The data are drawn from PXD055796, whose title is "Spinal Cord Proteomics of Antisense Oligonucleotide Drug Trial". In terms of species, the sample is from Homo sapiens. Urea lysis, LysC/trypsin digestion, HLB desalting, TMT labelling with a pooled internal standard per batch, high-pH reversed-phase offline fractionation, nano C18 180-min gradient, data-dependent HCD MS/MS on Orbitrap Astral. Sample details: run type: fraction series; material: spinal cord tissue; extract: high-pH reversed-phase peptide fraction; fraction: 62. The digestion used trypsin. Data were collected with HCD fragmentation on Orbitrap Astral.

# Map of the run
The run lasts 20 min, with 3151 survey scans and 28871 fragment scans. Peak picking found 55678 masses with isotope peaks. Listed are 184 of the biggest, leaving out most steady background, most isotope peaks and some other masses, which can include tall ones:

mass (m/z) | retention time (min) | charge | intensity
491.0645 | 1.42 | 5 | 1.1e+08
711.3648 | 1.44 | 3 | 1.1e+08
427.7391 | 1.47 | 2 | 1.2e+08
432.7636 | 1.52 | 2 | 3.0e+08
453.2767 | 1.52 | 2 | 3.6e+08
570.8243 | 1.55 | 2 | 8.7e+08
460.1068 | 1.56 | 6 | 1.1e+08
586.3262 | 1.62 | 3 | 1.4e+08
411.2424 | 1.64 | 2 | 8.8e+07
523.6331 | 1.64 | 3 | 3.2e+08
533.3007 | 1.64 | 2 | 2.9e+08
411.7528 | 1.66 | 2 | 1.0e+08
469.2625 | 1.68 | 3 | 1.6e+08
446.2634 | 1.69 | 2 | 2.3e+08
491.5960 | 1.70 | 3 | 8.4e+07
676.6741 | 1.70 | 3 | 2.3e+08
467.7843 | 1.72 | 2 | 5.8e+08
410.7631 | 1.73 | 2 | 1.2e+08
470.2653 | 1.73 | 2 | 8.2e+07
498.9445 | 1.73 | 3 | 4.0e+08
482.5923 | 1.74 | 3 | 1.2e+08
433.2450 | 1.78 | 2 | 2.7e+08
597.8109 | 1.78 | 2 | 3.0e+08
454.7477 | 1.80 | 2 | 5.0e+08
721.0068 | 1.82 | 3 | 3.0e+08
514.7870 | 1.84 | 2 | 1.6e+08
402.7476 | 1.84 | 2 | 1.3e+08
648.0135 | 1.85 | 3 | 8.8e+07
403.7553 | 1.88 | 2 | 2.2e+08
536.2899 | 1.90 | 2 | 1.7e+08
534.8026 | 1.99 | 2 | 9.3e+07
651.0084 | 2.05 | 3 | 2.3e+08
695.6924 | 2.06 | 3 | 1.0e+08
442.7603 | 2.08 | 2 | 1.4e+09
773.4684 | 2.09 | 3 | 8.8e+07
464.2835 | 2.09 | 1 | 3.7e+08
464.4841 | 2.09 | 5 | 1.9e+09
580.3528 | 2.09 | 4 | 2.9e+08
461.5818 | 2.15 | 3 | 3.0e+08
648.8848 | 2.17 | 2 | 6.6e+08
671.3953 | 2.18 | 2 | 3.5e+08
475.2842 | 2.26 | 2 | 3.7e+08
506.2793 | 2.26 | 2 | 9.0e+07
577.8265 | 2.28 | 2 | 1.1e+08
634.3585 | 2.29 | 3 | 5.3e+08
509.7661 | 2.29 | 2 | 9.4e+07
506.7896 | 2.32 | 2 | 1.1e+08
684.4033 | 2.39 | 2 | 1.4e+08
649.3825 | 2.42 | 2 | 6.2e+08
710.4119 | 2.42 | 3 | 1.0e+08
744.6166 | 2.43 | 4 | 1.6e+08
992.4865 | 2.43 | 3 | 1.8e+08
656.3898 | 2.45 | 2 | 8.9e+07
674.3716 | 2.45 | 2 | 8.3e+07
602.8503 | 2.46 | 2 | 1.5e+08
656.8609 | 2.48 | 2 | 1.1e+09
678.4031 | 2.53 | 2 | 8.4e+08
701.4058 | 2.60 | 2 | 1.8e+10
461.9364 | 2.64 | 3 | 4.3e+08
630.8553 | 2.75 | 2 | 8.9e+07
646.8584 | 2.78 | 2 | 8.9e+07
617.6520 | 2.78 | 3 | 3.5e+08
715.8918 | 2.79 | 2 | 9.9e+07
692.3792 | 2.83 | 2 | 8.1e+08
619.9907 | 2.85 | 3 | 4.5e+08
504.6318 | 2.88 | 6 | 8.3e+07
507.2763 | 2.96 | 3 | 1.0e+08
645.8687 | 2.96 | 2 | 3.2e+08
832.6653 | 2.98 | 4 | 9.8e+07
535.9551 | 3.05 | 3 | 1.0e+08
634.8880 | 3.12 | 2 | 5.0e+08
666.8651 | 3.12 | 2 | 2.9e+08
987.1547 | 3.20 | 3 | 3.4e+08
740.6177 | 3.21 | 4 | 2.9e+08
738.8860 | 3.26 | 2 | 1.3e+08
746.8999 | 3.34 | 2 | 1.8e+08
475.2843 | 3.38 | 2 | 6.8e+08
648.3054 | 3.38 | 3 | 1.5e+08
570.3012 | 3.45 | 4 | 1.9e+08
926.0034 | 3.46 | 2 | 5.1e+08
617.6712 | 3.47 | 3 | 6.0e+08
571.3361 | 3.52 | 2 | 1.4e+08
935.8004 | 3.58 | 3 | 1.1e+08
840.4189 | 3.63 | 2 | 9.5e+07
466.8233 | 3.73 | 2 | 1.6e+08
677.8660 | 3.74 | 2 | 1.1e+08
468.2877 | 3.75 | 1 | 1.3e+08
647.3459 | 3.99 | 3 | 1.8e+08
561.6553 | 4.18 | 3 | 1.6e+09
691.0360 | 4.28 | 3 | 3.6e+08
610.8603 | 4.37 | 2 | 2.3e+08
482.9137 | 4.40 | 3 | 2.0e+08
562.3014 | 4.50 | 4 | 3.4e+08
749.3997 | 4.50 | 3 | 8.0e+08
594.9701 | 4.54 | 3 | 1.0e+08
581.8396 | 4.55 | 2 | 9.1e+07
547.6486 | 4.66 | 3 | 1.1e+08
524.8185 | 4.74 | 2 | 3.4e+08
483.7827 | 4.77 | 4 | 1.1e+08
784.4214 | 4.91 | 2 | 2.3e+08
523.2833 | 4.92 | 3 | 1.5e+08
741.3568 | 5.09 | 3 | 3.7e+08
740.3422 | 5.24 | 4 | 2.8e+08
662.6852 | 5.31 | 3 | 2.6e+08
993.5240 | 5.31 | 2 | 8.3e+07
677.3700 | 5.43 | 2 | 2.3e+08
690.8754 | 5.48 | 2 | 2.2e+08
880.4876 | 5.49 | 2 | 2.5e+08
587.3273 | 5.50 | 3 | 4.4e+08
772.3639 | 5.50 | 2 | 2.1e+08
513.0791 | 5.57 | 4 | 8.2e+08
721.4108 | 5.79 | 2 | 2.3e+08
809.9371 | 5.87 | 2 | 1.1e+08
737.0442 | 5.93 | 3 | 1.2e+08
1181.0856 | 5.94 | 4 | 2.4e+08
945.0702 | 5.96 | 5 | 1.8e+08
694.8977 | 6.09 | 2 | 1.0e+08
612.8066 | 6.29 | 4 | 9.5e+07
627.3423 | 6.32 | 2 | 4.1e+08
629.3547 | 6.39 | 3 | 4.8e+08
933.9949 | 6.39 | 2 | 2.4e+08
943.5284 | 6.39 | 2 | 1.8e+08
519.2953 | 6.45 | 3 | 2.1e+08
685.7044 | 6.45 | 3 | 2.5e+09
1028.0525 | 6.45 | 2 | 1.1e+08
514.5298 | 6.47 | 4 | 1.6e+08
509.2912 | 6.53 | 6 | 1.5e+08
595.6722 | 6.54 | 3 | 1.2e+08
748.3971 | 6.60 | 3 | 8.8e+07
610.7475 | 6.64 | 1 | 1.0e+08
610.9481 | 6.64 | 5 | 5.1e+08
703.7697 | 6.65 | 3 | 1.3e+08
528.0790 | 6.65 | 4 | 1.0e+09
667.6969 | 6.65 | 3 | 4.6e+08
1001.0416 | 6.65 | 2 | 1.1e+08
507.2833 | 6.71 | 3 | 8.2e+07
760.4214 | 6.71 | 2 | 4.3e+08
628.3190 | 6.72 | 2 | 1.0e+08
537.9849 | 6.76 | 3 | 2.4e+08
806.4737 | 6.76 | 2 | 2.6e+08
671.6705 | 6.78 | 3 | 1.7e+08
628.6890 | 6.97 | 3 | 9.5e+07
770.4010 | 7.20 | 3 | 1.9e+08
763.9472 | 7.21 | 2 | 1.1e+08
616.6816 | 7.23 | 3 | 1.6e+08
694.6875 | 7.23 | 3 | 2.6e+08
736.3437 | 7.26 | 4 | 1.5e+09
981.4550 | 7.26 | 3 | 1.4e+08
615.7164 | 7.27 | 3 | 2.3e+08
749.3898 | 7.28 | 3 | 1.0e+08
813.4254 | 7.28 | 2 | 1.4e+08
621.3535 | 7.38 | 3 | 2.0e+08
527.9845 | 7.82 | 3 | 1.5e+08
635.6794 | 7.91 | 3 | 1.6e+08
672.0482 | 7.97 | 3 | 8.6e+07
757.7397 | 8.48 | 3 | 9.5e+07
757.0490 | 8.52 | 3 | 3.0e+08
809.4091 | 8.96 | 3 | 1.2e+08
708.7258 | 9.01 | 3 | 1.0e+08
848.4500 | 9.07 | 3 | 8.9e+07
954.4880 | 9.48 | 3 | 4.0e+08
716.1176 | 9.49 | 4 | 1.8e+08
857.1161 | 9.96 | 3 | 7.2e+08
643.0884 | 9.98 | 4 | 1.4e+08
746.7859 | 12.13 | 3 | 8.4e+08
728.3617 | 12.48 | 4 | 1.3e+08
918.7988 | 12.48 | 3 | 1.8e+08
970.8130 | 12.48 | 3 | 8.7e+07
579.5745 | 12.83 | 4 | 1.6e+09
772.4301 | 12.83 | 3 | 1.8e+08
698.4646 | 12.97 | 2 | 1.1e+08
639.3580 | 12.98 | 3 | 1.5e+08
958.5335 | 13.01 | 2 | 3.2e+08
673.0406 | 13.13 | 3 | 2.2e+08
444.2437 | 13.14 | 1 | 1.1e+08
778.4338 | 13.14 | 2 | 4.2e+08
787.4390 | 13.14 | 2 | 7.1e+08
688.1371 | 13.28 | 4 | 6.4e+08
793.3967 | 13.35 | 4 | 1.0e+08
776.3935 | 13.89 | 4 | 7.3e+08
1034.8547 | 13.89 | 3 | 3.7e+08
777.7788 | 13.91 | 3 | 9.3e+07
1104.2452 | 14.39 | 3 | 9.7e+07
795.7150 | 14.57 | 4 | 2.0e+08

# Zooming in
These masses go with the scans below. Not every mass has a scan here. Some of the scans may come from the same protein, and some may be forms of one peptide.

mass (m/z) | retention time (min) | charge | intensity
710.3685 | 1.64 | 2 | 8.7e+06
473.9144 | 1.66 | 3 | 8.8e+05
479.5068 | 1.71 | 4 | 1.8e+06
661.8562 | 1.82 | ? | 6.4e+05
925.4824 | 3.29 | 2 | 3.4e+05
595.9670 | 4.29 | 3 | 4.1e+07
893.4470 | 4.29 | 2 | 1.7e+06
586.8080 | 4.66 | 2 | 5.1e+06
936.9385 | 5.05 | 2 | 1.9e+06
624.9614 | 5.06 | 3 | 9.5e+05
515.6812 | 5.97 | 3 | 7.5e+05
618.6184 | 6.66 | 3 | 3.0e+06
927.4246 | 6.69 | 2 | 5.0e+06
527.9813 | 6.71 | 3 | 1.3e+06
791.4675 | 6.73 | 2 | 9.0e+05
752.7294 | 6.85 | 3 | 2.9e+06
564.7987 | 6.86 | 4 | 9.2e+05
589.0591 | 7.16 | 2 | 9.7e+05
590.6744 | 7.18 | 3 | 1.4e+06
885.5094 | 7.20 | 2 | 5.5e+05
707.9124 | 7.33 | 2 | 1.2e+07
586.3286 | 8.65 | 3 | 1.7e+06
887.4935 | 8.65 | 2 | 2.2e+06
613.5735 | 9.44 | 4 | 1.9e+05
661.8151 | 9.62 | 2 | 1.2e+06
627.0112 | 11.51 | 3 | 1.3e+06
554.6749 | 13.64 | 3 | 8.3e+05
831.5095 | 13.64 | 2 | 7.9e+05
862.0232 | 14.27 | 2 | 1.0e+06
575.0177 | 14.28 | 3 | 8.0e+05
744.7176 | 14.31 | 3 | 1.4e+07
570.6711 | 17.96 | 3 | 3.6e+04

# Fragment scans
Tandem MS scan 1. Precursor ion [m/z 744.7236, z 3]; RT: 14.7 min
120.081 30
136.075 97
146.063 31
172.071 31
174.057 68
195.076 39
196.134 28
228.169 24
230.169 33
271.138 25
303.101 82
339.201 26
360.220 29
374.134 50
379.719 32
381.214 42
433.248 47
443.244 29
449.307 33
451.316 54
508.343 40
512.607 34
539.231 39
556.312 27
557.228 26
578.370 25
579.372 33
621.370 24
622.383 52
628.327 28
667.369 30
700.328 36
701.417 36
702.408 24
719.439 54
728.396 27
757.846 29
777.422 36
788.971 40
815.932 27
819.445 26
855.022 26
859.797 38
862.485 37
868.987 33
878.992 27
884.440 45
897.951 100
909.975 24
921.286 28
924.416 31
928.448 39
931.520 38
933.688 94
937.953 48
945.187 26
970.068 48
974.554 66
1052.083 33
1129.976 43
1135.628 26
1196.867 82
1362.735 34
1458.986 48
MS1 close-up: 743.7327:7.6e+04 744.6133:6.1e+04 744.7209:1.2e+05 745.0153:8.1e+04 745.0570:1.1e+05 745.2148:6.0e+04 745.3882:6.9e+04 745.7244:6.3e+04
Annotated peaks: y1 +K[TMTpro] (451.316) | y2 +G (508.343) | y3 +N (622.383) | y4 +P (719.439) | y4(2+) (360.220) | b1 +[Acetyl]-M (174.057) | b2 +E (303.101) | b3 +A (374.134) | y4-NH3 (702.408) | y12-H2O(2+) (815.932) | b8-H2O (924.416) | a1 (146.063) | internal PLQ (339.201) | internal PLQTEM (700.328)
Match: [Acetyl]-MEAPLQTEMVELVPNGK[TMTpro]
Match confidence: probable
From: Sodium-coupled neutral amino acid transporter 3 (SLC38A3, Q99624)

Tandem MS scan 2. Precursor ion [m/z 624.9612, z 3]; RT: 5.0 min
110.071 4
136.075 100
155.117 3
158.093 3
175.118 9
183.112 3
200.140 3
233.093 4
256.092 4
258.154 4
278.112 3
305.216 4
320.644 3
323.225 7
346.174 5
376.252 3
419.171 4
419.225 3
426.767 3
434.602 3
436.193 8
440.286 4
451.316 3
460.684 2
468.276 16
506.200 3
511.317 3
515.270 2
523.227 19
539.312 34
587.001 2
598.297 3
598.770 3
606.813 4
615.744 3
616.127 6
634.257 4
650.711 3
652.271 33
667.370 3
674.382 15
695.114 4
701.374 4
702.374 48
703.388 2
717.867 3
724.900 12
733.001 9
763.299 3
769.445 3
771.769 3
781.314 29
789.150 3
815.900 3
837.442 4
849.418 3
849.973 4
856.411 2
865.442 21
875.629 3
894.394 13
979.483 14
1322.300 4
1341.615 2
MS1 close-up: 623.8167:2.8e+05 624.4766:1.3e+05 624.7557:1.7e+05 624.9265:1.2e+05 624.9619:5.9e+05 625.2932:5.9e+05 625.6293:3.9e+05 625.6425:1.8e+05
Annotated peaks: y1 +R (175.118) | y3 +C[Carbamidomethyl]T (436.193) | y4 +S (523.227) | y5 +E (652.271) | y6 +E (781.314) | y7 +L (894.394) | b1 +[TMTpro]-Y (468.276) | b2 +A (539.312) | b3 +Y (702.374) | b4 +Y (865.442) | b5 +N (979.483) | y1-NH3 (158.093) | y2-H2O (258.154) | y3-NH3 (419.171) | y4-NH3 (506.200) | y5-H2O (634.257) | y6-H2O (763.299) | a1 (440.286) | a2 (511.317) | a3 (674.382) | a4 (837.442) | internal YN (278.112) | Y immonium (136.075) | intact tag (305.216)
Match: [TMTpro]-YAYYNLEESC[Carbamidomethyl]TR
Match confidence: confident
From: Complement C3 (C3, P01024)

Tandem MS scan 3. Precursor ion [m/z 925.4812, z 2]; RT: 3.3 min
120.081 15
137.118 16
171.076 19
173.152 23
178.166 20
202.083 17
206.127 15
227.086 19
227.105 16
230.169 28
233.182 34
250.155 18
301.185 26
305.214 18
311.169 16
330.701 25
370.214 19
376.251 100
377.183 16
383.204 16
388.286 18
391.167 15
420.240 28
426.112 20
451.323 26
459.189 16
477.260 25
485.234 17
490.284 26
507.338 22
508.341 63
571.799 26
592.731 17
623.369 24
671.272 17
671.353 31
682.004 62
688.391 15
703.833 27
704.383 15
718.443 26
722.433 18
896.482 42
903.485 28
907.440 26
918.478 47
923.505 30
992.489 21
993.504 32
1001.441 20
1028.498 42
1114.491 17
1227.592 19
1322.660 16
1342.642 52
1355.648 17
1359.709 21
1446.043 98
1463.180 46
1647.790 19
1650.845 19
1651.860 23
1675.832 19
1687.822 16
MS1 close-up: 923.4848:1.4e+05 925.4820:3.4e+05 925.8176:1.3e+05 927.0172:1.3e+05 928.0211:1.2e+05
Annotated peaks: y1 +K[TMTpro] (451.323) | y2 +G (508.341) | y3 +N[Deamidated] (623.369) | y6 +TQA (923.505) | b6 (1028.498) | b8 +QA (1227.592) | b9 +N[Deamidated] (1342.642) | a3 (671.353) | intact tag (305.214)
Match: [TMTpro]-C[Carbamidomethyl]AYEVTQAN[Deamidated]GK[TMTpro]
Match confidence: probable
From: Syntaxin-binding protein 1 (STXBP1, P61764)

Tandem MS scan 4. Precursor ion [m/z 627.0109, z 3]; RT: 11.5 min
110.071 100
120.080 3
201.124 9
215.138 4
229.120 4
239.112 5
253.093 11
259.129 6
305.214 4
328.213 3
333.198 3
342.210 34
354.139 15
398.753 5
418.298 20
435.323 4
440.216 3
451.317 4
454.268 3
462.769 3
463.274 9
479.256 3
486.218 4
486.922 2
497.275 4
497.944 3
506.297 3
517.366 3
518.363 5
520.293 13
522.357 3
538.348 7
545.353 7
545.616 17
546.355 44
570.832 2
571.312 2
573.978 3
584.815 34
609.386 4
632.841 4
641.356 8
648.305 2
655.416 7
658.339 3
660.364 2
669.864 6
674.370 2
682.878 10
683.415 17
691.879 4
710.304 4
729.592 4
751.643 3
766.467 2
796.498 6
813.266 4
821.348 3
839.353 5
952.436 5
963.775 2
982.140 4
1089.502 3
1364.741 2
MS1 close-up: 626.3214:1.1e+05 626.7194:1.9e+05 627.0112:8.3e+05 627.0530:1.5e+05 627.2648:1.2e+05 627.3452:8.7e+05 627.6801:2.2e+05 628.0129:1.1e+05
Annotated peaks: y4 (497.275) | b1 +[TMTpro]-L (418.298) | b2 +Q (546.355) | b3 +H (683.415) | b3(2+) (342.210) | b4 +L (796.498) | b4(2+) (398.753) | b5(2+) +E (463.274) | b6(2+) +N (520.293) | b7(2+) +E (584.815) | b8(2+) +L (641.356) | b9(2+) +T (691.879) | y4-H2O (479.256) | y11-H2O(2+) (658.339) | b5-H2O(2+) (454.268) | b8-NH3(2+) (632.841) | b9-H2O (1364.741) | b9-H2O(2+) (682.878) | a2 (518.363) | a3 (655.416) | internal LT (215.138) | internal TH (239.112) | internal HD (253.093) | internal THD (354.139) | internal LENE (486.218) | H immonium (110.071) | intact tag (305.214)
Match: [TMTpro]-LQHLENELTHDII
Match confidence: confident
From: Alpha-1-antitrypsin (SERPINA1, P01009)

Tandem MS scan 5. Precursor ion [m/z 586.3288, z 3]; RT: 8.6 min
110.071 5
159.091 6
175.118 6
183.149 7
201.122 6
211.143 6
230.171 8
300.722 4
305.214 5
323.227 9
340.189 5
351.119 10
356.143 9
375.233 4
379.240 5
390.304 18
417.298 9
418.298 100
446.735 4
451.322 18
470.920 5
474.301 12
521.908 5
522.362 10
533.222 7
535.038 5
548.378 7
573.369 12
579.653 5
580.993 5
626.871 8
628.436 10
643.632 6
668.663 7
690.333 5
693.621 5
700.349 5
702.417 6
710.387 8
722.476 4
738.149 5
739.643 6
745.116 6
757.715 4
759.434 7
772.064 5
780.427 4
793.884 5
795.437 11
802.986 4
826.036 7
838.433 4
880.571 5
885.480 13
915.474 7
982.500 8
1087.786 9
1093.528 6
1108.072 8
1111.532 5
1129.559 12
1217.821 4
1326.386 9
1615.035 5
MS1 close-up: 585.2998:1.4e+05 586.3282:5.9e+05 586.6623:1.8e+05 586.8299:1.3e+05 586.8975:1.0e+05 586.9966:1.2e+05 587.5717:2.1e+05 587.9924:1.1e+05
Annotated peaks: y1 +R (175.118) | y3 +LS (375.233) | y4 +V (474.301) | y5 +V (573.369) | y6 +E (702.417) | y7 +G (759.434) | y9 +GS[Dehydrated] (885.480) | y11 +ED (1129.559) | b1 +[TMTpro]-I (418.298) | b3 +PI (628.436) | y10-H2O (982.500) | y11-H2O (1111.532) | a1 (390.304) | internal PIE (340.189) | intact tag (305.214)
Match: [TMTpro]-IPIEDGS[Dehydrated]GEVVLSR
Match confidence: likely
From: Complement C3 (C3, P01024), if the peptide is right

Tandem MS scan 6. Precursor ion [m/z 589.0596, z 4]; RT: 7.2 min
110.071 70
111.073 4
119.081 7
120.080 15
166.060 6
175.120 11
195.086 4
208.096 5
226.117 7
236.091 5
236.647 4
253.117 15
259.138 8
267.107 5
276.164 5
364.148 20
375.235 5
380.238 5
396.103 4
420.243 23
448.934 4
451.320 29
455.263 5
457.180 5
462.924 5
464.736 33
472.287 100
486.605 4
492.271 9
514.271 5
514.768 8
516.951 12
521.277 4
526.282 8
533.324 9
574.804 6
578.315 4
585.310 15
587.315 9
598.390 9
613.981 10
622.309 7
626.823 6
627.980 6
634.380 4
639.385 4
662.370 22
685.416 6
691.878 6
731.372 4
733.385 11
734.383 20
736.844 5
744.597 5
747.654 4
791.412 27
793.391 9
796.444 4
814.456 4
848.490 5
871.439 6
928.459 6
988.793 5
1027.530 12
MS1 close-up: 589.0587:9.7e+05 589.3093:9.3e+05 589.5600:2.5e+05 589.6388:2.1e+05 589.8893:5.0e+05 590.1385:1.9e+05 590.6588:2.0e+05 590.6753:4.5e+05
Annotated peaks: y1 +R (175.120) | y2 +T (276.164) | y3 +V (375.235) | y4 +P (472.287) | y4(2+) (236.647) | y5 +D (587.315) | y6 +F (734.383) | y7 +H (871.439) | y9 +VG (1027.530) | y9(2+) (514.271) | b1 +[TMTpro]-D (420.243) | b2 +I (533.324) | b3 +E (662.370) | b4 +E (791.412) | b5 +H (928.459) | b5(2+) (464.736) | b6(2+) +L (521.277) | b13(3+) (627.980) | y2-NH3 (259.138) | y4-NH3 (455.263) | b10-NH3(2+) (733.385) | a3 (634.380) | internal GH (195.086) | internal EH (267.107) | internal GHFD (457.180) | H immonium (110.071) | F immonium (120.080) | H immonium M+1 (111.073)
Match: [TMTpro]-DIEEHLQ[Deamidated]RVGHFDPVTR
Match confidence: likely
Alternative assignments: [TMTpro]-DIEEHLQRVGHFDPVTR isolated at M+1 (unlikely)
A deamidated peptide is hard to tell from a heavier isotope of the unmodified one.
From: E3 ubiquitin-protein ligase CHIP (STUB1, Q9UNE7)

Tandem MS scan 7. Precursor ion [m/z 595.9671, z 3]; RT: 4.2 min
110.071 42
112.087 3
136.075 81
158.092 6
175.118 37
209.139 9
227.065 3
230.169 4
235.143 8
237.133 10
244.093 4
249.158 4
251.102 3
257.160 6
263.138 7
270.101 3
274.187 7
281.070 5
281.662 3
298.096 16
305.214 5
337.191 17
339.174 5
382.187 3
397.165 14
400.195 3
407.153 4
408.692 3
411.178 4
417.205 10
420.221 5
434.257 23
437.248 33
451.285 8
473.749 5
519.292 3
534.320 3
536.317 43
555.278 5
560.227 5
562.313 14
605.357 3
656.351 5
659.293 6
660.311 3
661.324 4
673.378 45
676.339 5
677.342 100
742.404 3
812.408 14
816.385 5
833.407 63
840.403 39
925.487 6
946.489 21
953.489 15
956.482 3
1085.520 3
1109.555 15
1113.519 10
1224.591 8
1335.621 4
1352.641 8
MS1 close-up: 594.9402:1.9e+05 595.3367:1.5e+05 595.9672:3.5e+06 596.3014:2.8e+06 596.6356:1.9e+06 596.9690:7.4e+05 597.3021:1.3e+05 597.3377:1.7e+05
Annotated peaks: y1 +R (175.118) | y2 +V (274.187) | y3 +Y (437.248) | y4 +V (536.317) | y5 +H (673.378) | y5(2+) (337.191) | y6 +C[Carbamidomethyl] (833.407) | y6(2+) (417.205) | y7 +L (946.489) | y7(2+) (473.749) | y8 +Y (1109.555) | y8(2+) (555.278) | y9 +D (1224.591) | y10 +Q (1352.641) | b1 +[TMTpro]-E (434.257) | b2 +Q (562.313) | b3 +D (677.342) | b4 +Y (840.403) | b5 +L (953.489) | b6 +C[Carbamidomethyl] (1113.519) | y1-NH3 (158.092) | y2-NH3 (257.160) | y3-NH3 (420.221) | y4-NH3 (519.292) | y5-NH3 (656.351) | y6-NH3 (816.385) | y6-NH3(2+) (408.692) | y10-NH3 (1335.621) | b3-NH3 (660.311) | a2 (534.320) | a4 (812.408) | a5 (925.487) | a6 (1085.520) | internal HV-CO (209.139) | internal VY-CO (235.143) | internal HV (237.133) | internal QD (244.093) | internal VY (263.138) | internal C[Carbamidomethyl]H-CO (270.101) | internal C[Carbamidomethyl]H (298.096) | internal C[Carbamidomethyl]HV (397.165) | internal HVY (400.195) | internal QDY (407.153) | internal LC[Carbamidomethyl]H (411.178) | internal C[Carbamidomethyl]HVY (560.227) | H immonium (110.071) | R-NH3 immonium (112.087) | Y immonium (136.075) | intact tag (305.214)
Match: [TMTpro]-EQDYLC[Carbamidomethyl]HVYVR
Match confidence: confident
From: Synaptobrevin homolog YKT6 (YKT6, O15498)

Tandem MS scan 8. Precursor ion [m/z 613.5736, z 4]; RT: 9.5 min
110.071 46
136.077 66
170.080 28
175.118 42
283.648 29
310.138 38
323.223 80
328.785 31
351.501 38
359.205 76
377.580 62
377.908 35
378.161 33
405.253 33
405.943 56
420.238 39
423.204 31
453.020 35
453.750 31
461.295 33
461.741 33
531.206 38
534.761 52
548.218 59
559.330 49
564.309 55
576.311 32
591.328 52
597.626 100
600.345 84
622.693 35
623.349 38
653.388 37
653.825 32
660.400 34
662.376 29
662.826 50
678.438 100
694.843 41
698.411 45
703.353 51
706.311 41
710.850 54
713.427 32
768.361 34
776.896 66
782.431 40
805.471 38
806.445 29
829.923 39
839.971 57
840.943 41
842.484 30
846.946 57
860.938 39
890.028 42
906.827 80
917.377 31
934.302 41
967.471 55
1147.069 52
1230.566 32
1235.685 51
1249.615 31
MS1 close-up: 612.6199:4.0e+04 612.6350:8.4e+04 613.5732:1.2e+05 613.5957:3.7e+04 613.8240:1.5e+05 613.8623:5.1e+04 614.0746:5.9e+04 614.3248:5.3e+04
Annotated peaks: y1 +R (175.118) | y3 +PS (359.205) | y5 +QL (600.345) | y6 +L (713.427) | y14(2+) (806.445) | b1 +[TMTpro]-D (420.238) | b4 +APD (703.353) | b9(2+) (662.826) | b11(2+) +LD (776.896) | b9-H2O(2+) (653.825) | b10-NH3(2+) (710.850) | b11-NH3(2+) (768.361) | b13-H2O(2+) (860.938) | H immonium (110.071)
Match: [TMTpro]-DAPDHQELNLDVSLQLPSR
Match confidence: confident
From: Complement C3 (C3, P01024)

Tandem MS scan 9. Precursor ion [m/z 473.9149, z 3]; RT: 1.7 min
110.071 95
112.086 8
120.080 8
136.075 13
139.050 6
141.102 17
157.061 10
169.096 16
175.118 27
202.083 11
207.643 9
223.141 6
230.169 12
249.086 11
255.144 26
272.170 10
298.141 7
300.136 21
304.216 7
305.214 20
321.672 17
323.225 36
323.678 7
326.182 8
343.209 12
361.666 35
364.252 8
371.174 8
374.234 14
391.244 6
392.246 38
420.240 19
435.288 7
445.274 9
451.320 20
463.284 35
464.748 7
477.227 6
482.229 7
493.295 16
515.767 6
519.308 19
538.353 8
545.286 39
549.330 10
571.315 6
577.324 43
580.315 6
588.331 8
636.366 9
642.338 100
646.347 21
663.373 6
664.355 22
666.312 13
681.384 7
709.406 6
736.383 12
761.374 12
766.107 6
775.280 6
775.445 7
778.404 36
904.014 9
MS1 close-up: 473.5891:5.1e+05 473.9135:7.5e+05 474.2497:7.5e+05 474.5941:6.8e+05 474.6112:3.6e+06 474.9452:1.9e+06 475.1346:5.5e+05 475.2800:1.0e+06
Annotated peaks: y1 +R (175.118) | y2 +P (272.170) | y3 +A (343.209) | y5 +AM (545.286) | y6 +P (642.338) | y6(2+) (321.672) | b1 +[TMTpro]-S (392.246) | b2 +A (463.284) | b3 +N (577.324) | b4 +S (664.355) | b5 +N (778.404) | y2-NH3 (255.144) | y3-NH3 (326.182) | b2-H2O (445.274) | b4-H2O (646.347) | b5-NH3 (761.374) | a1 (364.252) | a2 (435.288) | a3 (549.330) | a4 (636.366) | internal PA-CO (141.102) | internal PA (169.096) | internal NS (202.083) | internal PAM (300.136) | internal PAMA (371.174) | R-NH3 immonium (112.086) | intact tag (305.214)
Match: [TMTpro]-SANSNPAMAPR
Match confidence: confident
From: Somatostatin (SST, P61278)

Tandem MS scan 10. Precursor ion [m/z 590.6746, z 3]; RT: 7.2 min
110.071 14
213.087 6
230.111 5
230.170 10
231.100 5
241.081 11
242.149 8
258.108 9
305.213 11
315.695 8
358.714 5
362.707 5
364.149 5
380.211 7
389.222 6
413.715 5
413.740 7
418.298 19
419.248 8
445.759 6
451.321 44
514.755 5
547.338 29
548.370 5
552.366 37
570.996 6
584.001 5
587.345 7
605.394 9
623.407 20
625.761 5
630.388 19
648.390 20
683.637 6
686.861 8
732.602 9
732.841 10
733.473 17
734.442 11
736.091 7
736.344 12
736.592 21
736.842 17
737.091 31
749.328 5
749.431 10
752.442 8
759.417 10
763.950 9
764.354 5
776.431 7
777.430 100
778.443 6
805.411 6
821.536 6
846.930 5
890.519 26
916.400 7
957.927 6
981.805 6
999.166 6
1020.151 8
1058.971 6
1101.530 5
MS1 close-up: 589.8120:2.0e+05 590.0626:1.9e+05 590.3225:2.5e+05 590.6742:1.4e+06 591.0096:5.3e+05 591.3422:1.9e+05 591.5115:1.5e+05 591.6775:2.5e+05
Annotated peaks: y1 +K[TMTpro] (451.321) | y2 +T (552.366) | y3 +A (623.407) | y4 +E (752.442) | b1 +[TMTpro]-L (418.298) | b2 +E (547.338) | b3 +T (648.390) | b4 +E (777.430) | b5 +L (890.519) | y3-H2O (605.394) | y4-H2O (734.442) | b3-H2O (630.388) | b4-H2O (759.417) | a4 (749.431) | internal QE-CO (230.111) | internal LQ (242.149) | internal QE (258.108) | intact tag (305.213)
Match: [TMTpro]-LETELQEATK[TMTpro]
Match confidence: confident
From: N-myc-interactor (NMI, Q13287)

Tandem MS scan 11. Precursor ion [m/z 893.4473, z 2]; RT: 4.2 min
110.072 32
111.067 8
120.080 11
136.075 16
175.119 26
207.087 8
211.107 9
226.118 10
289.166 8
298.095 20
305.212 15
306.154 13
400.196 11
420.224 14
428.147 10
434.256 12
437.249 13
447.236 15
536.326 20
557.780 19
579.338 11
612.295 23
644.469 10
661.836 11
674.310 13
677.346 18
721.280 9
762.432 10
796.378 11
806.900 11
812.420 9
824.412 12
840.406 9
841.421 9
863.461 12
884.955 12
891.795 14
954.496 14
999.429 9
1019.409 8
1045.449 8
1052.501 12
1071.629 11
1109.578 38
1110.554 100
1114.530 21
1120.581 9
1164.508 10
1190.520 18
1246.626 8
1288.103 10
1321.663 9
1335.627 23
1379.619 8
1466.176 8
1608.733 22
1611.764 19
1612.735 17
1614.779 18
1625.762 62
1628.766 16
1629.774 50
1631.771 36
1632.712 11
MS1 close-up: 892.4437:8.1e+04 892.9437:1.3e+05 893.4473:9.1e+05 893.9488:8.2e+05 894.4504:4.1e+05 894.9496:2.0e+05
Same neutral mass as scan 7, at another charge and at about the same time. The peaks in common include that scan's b1, b3, b4, y1, y3 and y4.
Annotated peaks: y1 +R (175.119) | y3 +YV (437.249) | y4 +V (536.326) | b1 +[TMTpro]-E (434.256) | b3 +QD (677.346) | b4 +Y (840.406) | b10 (1611.764) | y3-NH3 (420.224) | y10-NH3 (1335.627) | H immonium (110.072) | Y immonium (136.075) | intact tag (305.212)
Match: [TMTpro]-EQDYLC[Carbamidomethyl]HVYVR
Match confidence: confident
From: Synaptobrevin homolog YKT6 (YKT6, O15498)

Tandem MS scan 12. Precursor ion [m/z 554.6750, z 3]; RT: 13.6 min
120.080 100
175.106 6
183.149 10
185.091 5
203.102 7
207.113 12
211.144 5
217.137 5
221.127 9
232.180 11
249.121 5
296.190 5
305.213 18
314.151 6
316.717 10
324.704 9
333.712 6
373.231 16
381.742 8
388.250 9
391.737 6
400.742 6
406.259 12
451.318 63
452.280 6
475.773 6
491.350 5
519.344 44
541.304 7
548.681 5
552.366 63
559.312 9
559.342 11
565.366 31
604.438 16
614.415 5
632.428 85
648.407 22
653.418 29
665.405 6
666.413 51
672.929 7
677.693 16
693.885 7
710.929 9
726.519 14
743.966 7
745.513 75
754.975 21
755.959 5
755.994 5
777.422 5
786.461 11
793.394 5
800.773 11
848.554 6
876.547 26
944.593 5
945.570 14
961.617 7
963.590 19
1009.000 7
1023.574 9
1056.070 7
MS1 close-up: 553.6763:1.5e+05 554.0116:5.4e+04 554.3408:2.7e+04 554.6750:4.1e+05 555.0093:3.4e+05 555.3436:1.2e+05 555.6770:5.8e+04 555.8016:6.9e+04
Annotated peaks: y1 +K[TMTpro] (451.318) | y2 +T (552.366) | y4 +SF (786.461) | b1 +[TMTpro]-T (406.259) | b2 +L (519.344) | b3 +L (632.428) | b4 +L (745.513) | b5 +M (876.547) | b6 +S (963.590) | b3-H2O (614.415) | b6-H2O (945.570) | a2 (491.350) | a3 (604.438) | a5 (848.554) | internal FT-CO (221.127) | internal FT (249.121) | F immonium (120.080) | intact tag (305.213)
Match: [TMTpro]-TLLLMSFTK[TMTpro]
Match confidence: confident
From: Trafficking protein particle complex subunit 10 (TRAPPC10, P48553)

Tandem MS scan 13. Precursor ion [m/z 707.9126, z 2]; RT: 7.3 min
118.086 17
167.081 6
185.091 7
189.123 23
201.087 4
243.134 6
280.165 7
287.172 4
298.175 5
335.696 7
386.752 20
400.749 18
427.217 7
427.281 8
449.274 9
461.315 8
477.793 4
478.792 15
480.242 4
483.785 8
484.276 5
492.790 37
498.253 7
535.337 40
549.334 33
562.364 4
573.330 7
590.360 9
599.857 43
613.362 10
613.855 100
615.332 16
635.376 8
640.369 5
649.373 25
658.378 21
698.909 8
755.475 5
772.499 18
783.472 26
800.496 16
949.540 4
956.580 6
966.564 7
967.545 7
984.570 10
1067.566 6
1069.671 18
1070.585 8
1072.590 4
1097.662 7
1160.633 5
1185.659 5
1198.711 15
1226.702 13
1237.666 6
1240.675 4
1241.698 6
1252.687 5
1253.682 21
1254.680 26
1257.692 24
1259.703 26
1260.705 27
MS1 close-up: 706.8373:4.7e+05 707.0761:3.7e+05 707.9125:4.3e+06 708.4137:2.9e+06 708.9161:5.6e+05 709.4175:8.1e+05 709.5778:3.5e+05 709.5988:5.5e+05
Annotated peaks: y1 +V (118.086) | y2 +A (189.123) | y6 (615.332) | b1 +[TMTpro]-R (461.315) | b2 +E (590.360) | b4 +PL (800.496) | b5(2+) +P (449.274) | b6 +S (984.570) | b6(2+) (492.790) | b7 +L (1097.662) | b7(2+) (549.334) | b8 +E (1226.702) | b8(2+) (613.855) | b9(2+) +A (649.373) | b2-NH3 (573.330) | b4-NH3 (783.472) | b6-H2O (966.564) | b6-NH3 (967.545) | b6-H2O(2+) (483.785) | b6-NH3(2+) (484.276) | b9-H2O(2+) (640.369) | a2 (562.364) | a4 (772.499) | a6 (956.580) | a7 (1069.671) | a8 (1198.711) | precursor-H2O(2+) (698.909) | internal PS-H2O (167.081) | internal PS (185.091) | internal EA (201.087) | internal LE (243.134) | internal LPS-H2O (280.165) | internal LPS (298.175) | internal PSLE (427.217) | internal PSLEA (498.253)
Match: [TMTpro]-REPLPSLEAV
Match confidence: confident
From: Syntaxin-binding protein 1 (STXBP1, P61764)

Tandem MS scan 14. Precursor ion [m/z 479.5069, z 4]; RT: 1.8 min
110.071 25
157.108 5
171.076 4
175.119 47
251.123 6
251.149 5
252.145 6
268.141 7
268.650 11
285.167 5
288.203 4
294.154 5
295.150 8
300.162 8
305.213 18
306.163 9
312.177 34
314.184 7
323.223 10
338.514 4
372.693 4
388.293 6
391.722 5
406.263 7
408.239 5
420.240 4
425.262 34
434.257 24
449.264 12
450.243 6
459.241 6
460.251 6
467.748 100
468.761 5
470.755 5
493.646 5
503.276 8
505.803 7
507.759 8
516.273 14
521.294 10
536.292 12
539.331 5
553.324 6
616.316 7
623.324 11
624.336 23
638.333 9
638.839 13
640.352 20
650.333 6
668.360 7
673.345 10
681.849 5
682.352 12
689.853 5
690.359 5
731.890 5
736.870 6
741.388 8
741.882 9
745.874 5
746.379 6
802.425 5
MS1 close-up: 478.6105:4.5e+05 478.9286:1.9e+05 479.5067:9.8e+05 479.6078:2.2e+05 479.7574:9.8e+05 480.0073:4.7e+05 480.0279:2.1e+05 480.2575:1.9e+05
Annotated peaks: y1 +R (175.119) | y2 +H (312.177) | y3 +L (425.262) | y4 +Q (553.324) | y5 +S (640.352) | y12(2+) (741.388) | b1 +[TMTpro]-E (434.257) | b2 +S (521.294) | b3 +E (650.333) | b5(2+) +QR (467.748) | b6(2+) +P (516.273) | b8(2+) +PF (638.333) | b9(2+) +S (681.849) | b10(2+) +Q (745.874) | b11(2+) +L (802.425) | y1-H2O (157.108) | y2-NH3 (295.150) | y3-NH3 (408.239) | y4-NH3 (536.292) | y4-NH3(2+) (268.650) | y5-NH3 (623.324) | y10-H2O(2+) (624.336) | b2-H2O (503.276) | b5-NH3(2+) (459.241) | b6-NH3(2+) (507.759) | b9-NH3(2+) (673.345) | b10-H2O(2+) (736.870) | a1 (406.263) | internal LH (251.149) | internal QR (285.167) | H immonium (110.071) | intact tag (305.213) | b8(2+) M+1 (638.839) | b10(2+) M+1 (746.379)
Match: [TMTpro]-ESEQRPPFSQLHR
Match confidence: confident
From: Epithelial discoidin domain-containing receptor 1 (DDR1, Q08345)

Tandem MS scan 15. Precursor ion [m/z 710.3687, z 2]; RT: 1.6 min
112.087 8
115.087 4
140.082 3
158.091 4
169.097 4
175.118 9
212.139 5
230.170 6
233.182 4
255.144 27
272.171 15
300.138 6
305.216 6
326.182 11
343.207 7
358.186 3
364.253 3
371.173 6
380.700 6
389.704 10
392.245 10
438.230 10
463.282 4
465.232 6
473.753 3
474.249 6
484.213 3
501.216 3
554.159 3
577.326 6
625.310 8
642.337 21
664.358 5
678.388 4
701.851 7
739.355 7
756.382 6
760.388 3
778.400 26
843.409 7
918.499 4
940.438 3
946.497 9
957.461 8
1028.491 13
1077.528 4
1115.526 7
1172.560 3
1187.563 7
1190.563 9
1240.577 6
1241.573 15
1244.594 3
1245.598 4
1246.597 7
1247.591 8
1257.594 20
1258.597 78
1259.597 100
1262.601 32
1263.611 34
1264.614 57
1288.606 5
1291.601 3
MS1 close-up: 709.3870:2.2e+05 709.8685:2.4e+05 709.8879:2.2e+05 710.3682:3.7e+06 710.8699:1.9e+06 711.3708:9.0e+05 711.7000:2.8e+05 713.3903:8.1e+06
The same neutral mass as scan 9, in a different charge state and at about the same time. The peaks in common include that scan's b2, b3, b4, b5, y1, y2, y3 and y6.
Annotated peaks: y1 +R (175.118) | y2 +P (272.171) | y3 +A (343.207) | y4 +M (474.249) | y6 +PA (642.337) | y7 +N (756.382) | y8 +S (843.409) | y9 +N (957.461) | y10 +A (1028.491) | b1 +[TMTpro]-S (392.245) | b2 +A (463.282) | b3 +N (577.326) | b4 +S (664.358) | b5 +N (778.400) | b7 +PA (946.497) | b8 +M (1077.528) | y1-NH3 (158.091) | y2-NH3 (255.144) | y3-NH3 (326.182) | y6-NH3 (625.310) | y7-NH3 (739.355) | y9-NH3 (940.438) | b5-H2O (760.388) | a1 (364.253) | a7 (918.499) | precursor-NH3(2+) (701.851) | internal PAM (300.138) | internal PAMA (371.173) | R-NH3 immonium (112.087) | intact tag (305.216)
Match: [TMTpro]-SANSNPAMAPR
Match confidence: confident
From: Somatostatin (SST, P61278)

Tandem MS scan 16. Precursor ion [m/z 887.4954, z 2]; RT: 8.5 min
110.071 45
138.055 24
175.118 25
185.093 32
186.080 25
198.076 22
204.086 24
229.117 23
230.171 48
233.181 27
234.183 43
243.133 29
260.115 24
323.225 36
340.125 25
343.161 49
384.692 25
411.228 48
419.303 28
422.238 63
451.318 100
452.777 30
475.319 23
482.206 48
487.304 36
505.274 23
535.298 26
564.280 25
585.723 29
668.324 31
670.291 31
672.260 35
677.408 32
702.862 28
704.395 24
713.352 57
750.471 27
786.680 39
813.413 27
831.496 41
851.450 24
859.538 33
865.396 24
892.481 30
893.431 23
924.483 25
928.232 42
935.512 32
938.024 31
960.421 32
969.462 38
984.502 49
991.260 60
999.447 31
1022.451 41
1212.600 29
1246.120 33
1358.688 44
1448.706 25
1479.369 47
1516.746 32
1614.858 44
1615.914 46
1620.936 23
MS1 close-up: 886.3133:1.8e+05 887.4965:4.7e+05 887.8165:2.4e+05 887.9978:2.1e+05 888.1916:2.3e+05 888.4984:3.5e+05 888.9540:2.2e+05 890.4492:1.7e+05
Annotated peaks: none made
Match: unidentified

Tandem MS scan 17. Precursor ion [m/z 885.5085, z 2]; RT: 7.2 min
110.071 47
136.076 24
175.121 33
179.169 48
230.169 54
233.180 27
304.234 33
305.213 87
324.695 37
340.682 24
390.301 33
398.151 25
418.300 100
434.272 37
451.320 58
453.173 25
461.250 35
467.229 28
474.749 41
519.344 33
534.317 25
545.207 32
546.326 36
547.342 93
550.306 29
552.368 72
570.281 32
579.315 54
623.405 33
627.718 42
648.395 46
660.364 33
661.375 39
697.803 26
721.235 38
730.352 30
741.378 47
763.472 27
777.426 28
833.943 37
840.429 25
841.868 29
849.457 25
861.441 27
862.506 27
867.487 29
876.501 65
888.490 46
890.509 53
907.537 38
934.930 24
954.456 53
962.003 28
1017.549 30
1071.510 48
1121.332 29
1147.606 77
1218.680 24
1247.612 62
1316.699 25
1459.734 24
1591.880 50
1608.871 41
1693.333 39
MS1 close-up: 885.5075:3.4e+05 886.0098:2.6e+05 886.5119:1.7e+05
Same neutral mass as scan 10, at another charge and at about the same time. The peaks in common include that scan's b1, b2, b3, b4, b5, y1, y2 and y3.
Annotated peaks: y1 +K[TMTpro] (451.320) | y2 +T (552.368) | y3 +A (623.405) | b1 +[TMTpro]-L (418.300) | b2 +E (547.342) | b3 +T (648.395) | b4 +E (777.426) | b5 +L (890.509) | b7 +QE (1147.606) | y5-H2O (862.506) | a1 (390.301) | a2 (519.344) | precursor-H2O(2+) (876.501) | intact tag (305.213)
Match: [TMTpro]-LETELQEATK[TMTpro]
Match confidence: confident
From: N-myc-interactor (NMI, Q13287)

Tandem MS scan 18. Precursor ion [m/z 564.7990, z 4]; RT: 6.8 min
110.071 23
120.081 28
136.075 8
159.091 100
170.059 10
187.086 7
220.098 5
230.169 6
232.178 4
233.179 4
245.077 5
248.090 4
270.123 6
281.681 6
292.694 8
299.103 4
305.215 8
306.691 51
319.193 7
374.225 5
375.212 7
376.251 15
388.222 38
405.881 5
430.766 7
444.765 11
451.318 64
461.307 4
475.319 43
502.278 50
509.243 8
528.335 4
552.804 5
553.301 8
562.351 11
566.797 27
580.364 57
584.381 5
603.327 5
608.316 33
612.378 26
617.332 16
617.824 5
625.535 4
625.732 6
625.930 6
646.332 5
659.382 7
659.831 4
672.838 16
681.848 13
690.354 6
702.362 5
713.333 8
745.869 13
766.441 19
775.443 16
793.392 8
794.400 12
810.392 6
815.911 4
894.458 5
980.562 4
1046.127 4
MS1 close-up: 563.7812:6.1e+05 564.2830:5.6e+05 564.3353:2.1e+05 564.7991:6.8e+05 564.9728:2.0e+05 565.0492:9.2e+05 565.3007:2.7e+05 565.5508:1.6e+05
Annotated peaks: y1 +K[TMTpro] (451.318) | y2 +E (580.364) | y3 +W (766.441) | b1 +[TMTpro]-A (376.251) | b2 +V (475.319) | b3 +H (612.378) | b3(2+) (306.691) | b4 +Y (775.443) | b4(2+) (388.222) | b5(2+) +L (444.765) | b6(2+) +D (502.278) | b7(2+) +E (566.797) | b8(2+) +T (617.332) | b9(2+) +E (681.848) | b10(2+) +Q (745.869) | y2-H2O (562.351) | y2-H2O(2+) (281.681) | y3-NH3(2+) (375.212) | b8-H2O(2+) (608.316) | b9-H2O(2+) (672.838) | a3 (584.381) | internal DE (245.077) | H immonium (110.071) | Y immonium (136.075) | W immonium (159.091) | intact tag (305.215)
Match: [TMTpro]-AVHYLDETEQWEK[TMTpro]
Match confidence: confident
From: Complement C3 (C3, P01024)

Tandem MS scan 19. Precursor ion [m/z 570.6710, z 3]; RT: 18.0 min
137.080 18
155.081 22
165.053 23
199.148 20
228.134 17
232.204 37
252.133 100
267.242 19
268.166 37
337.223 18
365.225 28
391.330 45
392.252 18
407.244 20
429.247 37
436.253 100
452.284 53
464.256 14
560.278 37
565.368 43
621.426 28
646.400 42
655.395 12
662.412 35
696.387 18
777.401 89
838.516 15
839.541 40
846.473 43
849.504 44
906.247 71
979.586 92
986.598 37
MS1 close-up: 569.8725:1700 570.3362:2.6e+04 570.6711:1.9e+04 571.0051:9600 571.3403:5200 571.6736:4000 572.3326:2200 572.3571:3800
Annotated peaks: none made
Match: no confident match

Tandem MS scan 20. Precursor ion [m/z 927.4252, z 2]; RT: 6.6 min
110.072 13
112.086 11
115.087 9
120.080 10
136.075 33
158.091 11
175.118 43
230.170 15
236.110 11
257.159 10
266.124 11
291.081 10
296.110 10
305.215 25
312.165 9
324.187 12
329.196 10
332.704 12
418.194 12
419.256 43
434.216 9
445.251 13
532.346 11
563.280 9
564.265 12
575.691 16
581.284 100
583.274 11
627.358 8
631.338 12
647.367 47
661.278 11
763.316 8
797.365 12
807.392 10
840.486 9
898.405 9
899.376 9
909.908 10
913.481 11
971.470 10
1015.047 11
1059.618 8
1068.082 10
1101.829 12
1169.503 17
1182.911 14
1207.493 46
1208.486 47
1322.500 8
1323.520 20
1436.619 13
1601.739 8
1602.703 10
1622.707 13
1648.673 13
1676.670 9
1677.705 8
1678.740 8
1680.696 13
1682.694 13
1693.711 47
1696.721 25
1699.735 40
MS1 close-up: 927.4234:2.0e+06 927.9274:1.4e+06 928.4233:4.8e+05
Annotated peaks: y1 +R (175.118) | y3 +C[Carbamidomethyl]V (434.216) | y4 +F (581.284) | y6 +TD (797.365) | y9 +C[Carbamidomethyl]YS (1207.493) | y10 +D (1322.500) | b1 +[TMTpro]-N (419.256) | b2 +I (532.346) | b3 +D (647.367) | b4 +C[Carbamidomethyl] (807.392) | y1-NH3 (158.091) | y2-NH3 (257.159) | y4-NH3 (564.265) | R-NH3 immonium (112.086) | F immonium (120.080) | Y immonium (136.075) | intact tag (305.215) | y9 M+1 (1208.486)
Match: [TMTpro]-NIDC[Carbamidomethyl]YSTDFC[Carbamidomethyl]VR
Match confidence: confident
From: Membrane-bound acylglycerophosphatidylinositol O-acyltransferase MBOAT7 (MBOAT7, Q96N66)

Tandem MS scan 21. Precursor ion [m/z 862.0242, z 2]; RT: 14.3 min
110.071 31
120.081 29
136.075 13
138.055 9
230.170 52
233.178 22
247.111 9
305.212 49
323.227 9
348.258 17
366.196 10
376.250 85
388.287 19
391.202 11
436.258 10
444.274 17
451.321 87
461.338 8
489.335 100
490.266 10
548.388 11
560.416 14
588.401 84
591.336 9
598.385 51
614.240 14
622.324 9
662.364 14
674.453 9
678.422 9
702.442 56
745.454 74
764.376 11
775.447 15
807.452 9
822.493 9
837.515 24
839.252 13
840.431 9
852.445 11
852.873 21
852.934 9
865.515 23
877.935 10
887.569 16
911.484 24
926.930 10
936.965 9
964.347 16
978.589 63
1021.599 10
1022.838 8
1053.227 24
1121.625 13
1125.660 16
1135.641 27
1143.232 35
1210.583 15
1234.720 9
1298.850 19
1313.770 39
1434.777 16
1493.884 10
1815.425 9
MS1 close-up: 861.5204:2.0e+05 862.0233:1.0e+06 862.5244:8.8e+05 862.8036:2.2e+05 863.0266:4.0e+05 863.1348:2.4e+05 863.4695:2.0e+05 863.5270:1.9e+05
Annotated peaks: y1 +K[TMTpro] (451.321) | y2 +F (598.385) | y3 +F (745.454) | y5 +YI (1021.599) | y6 +N (1135.641) | y7 +V (1234.720) | b1 +[TMTpro]-A (376.250) | b2 +L (489.335) | b3 +V (588.401) | b4 +N (702.442) | b5 +Y (865.515) | b6 +I (978.589) | b7 +F (1125.660) | a1 (348.258) | a2 (461.338) | a4 (674.453) | a5 (837.515) | internal LVNY (490.266) | F immonium (120.081) | Y immonium (136.075) | intact tag (305.212)
Match: [TMTpro]-ALVNYIFFK[TMTpro]
Match confidence: confident
From: Alpha-1-antitrypsin (SERPINA1, P01009)

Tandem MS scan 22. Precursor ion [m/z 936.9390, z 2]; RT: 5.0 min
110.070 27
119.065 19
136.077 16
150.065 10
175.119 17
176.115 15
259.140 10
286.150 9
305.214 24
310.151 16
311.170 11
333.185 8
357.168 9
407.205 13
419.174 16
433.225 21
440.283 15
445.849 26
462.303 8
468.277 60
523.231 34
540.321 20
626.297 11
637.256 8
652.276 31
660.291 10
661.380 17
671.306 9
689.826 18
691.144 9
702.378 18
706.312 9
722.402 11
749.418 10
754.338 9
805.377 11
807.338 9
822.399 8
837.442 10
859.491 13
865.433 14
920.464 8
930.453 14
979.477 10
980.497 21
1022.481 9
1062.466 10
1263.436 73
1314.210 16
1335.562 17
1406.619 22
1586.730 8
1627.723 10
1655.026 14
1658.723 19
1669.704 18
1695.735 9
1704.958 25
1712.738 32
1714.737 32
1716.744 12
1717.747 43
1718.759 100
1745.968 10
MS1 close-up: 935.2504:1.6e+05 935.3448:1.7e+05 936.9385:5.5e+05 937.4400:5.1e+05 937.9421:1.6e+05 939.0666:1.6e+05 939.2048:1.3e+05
Same neutral mass as scan 2, in a different charge state and at about the same time. Recurring here: scan 2's b1, b3, b4, b5, y1, y4 and y5.
Annotated peaks: y1 +R (175.119) | y4 +SC[Carbamidomethyl]T (523.231) | y5 +E (652.276) | b1 +[TMTpro]-Y (468.277) | b3 +AY (702.378) | b4 +Y (865.433) | b5 +N (979.477) | y2-NH3 (259.140) | y3-NH3 (419.174) | a1 (440.283) | a4 (837.442) | Y immonium (136.077) | intact tag (305.214)
Match: [TMTpro]-YAYYNLEESC[Carbamidomethyl]TR
Match confidence: confident
From: Complement C3 (C3, P01024)

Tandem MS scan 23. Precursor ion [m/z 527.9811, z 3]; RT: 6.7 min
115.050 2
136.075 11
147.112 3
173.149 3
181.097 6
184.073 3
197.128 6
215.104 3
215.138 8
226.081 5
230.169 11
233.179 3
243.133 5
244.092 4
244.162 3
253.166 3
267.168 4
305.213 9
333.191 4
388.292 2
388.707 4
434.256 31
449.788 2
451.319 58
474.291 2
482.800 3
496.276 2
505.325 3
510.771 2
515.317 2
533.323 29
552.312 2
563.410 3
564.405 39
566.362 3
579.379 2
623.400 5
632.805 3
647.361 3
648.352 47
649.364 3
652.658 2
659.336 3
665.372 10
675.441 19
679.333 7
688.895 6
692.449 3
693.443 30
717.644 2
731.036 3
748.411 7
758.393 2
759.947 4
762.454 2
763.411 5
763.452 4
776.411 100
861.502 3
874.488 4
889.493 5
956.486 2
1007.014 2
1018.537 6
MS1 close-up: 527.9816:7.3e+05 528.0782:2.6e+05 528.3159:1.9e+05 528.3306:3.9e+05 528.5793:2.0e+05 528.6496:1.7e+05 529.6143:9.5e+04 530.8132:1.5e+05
Annotated peaks: y1 +K[TMTpro] (451.319) | y2 +L (564.405) | y3 +E (693.443) | b1 +[TMTpro]-E (434.256) | b2 +V (533.323) | b3 +D (648.352) | b4 +Q (776.411) | b5 +I (889.493) | b6 +E (1018.537) | y3-H2O (675.441) | b2-H2O (515.317) | b4-H2O (758.393) | a2 (505.325) | a4 (748.411) | a5 (861.502) | internal VD (215.104) | internal IE-CO (215.138) | internal IE (243.133) | internal DQ (244.092) | intact tag (305.213)
Match: [TMTpro]-EVDQIELK[TMTpro]
Match confidence: confident
From: Exocyst complex component 1 (EXOC1, Q9NV70)

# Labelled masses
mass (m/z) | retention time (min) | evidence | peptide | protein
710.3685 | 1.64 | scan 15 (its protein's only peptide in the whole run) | [TMTpro]-SANSNPAMAPR | SST (rests on one peptide)
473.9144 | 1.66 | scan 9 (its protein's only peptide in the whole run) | [TMTpro]-SANSNPAMAPR | SST (rests on one peptide)
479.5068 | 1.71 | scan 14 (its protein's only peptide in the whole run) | [TMTpro]-ESEQRPPFSQLHR | DDR1 (rests on one peptide)
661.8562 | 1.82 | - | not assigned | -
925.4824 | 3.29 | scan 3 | [TMTpro]-C[Carbamidomethyl]AYEVTQAN[Deamidated]GK[TMTpro] | STXBP1
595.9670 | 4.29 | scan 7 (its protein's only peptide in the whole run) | [TMTpro]-EQDYLC[Carbamidomethyl]HVYVR | YKT6 (rests on one peptide)
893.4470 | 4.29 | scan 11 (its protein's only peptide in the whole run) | [TMTpro]-EQDYLC[Carbamidomethyl]HVYVR | YKT6 (rests on one peptide)
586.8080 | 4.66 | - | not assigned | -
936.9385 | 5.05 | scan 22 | [TMTpro]-YAYYNLEESC[Carbamidomethyl]TR | C3
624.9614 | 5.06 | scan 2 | [TMTpro]-YAYYNLEESC[Carbamidomethyl]TR | C3
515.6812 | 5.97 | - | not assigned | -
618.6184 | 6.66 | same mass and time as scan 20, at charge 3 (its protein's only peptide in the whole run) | [TMTpro]-NIDC[Carbamidomethyl]YSTDFC[Carbamidomethyl]VR | MBOAT7 (rests on one peptide)
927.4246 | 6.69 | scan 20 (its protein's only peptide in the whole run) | [TMTpro]-NIDC[Carbamidomethyl]YSTDFC[Carbamidomethyl]VR | MBOAT7 (rests on one peptide)
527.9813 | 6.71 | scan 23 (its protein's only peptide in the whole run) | [TMTpro]-EVDQIELK[TMTpro] | EXOC1 (rests on one peptide)
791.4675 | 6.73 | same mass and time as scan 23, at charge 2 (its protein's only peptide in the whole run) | [TMTpro]-EVDQIELK[TMTpro] | EXOC1 (rests on one peptide)
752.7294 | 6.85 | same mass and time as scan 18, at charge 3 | [TMTpro]-AVHYLDETEQWEK[TMTpro] | C3
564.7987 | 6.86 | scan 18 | [TMTpro]-AVHYLDETEQWEK[TMTpro] | C3
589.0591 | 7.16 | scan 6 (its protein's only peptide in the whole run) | [TMTpro]-DIEEHLQ[Deamidated]RVGHFDPVTR (uncertain) | STUB1 (rests on one peptide)
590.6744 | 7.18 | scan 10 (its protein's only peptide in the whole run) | [TMTpro]-LETELQEATK[TMTpro] | NMI (rests on one peptide)
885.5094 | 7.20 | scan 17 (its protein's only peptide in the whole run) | [TMTpro]-LETELQEATK[TMTpro] | NMI (rests on one peptide)
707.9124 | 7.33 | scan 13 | [TMTpro]-REPLPSLEAV | STXBP1
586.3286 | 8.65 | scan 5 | [TMTpro]-IPIEDGS[Dehydrated]GEVVLSR (uncertain) | C3, if the peptide is right
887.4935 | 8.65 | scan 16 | not assigned | -
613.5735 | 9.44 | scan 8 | [TMTpro]-DAPDHQELNLDVSLQLPSR | C3
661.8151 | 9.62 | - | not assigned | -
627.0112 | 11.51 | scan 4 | [TMTpro]-LQHLENELTHDII | SERPINA1
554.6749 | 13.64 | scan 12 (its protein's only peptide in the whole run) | [TMTpro]-TLLLMSFTK[TMTpro] | TRAPPC10 (rests on one peptide)
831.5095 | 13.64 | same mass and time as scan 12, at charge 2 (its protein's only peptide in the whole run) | [TMTpro]-TLLLMSFTK[TMTpro] | TRAPPC10 (rests on one peptide)
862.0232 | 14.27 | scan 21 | [TMTpro]-ALVNYIFFK[TMTpro] | SERPINA1
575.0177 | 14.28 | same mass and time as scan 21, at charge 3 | [TMTpro]-ALVNYIFFK[TMTpro] | SERPINA1
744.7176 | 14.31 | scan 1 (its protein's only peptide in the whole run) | [Acetyl]-MEAPLQTEMVELVPNGK[TMTpro] | SLC38A3 (rests on one peptide)
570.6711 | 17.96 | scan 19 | not assigned | -

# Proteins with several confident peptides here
- Scans 2, 8, 18 and 22: 3 peptides of Complement C3 (C3, P01024). These scans cover residues 1024-1036, 1285-1303 and 1480-1491 of its 1663 residues. Scan 5 may belong here too.
- Scans 3 and 13: 2 peptides of Syntaxin-binding protein 1 (STXBP1, P61764). These scans cover residues 65-74 and 552-562 of its 594 residues.
- Scans 4 and 21: 2 peptides of Alpha-1-antitrypsin (SERPINA1, P01009). These scans cover residues 207-215 and 284-296 of its 418 residues.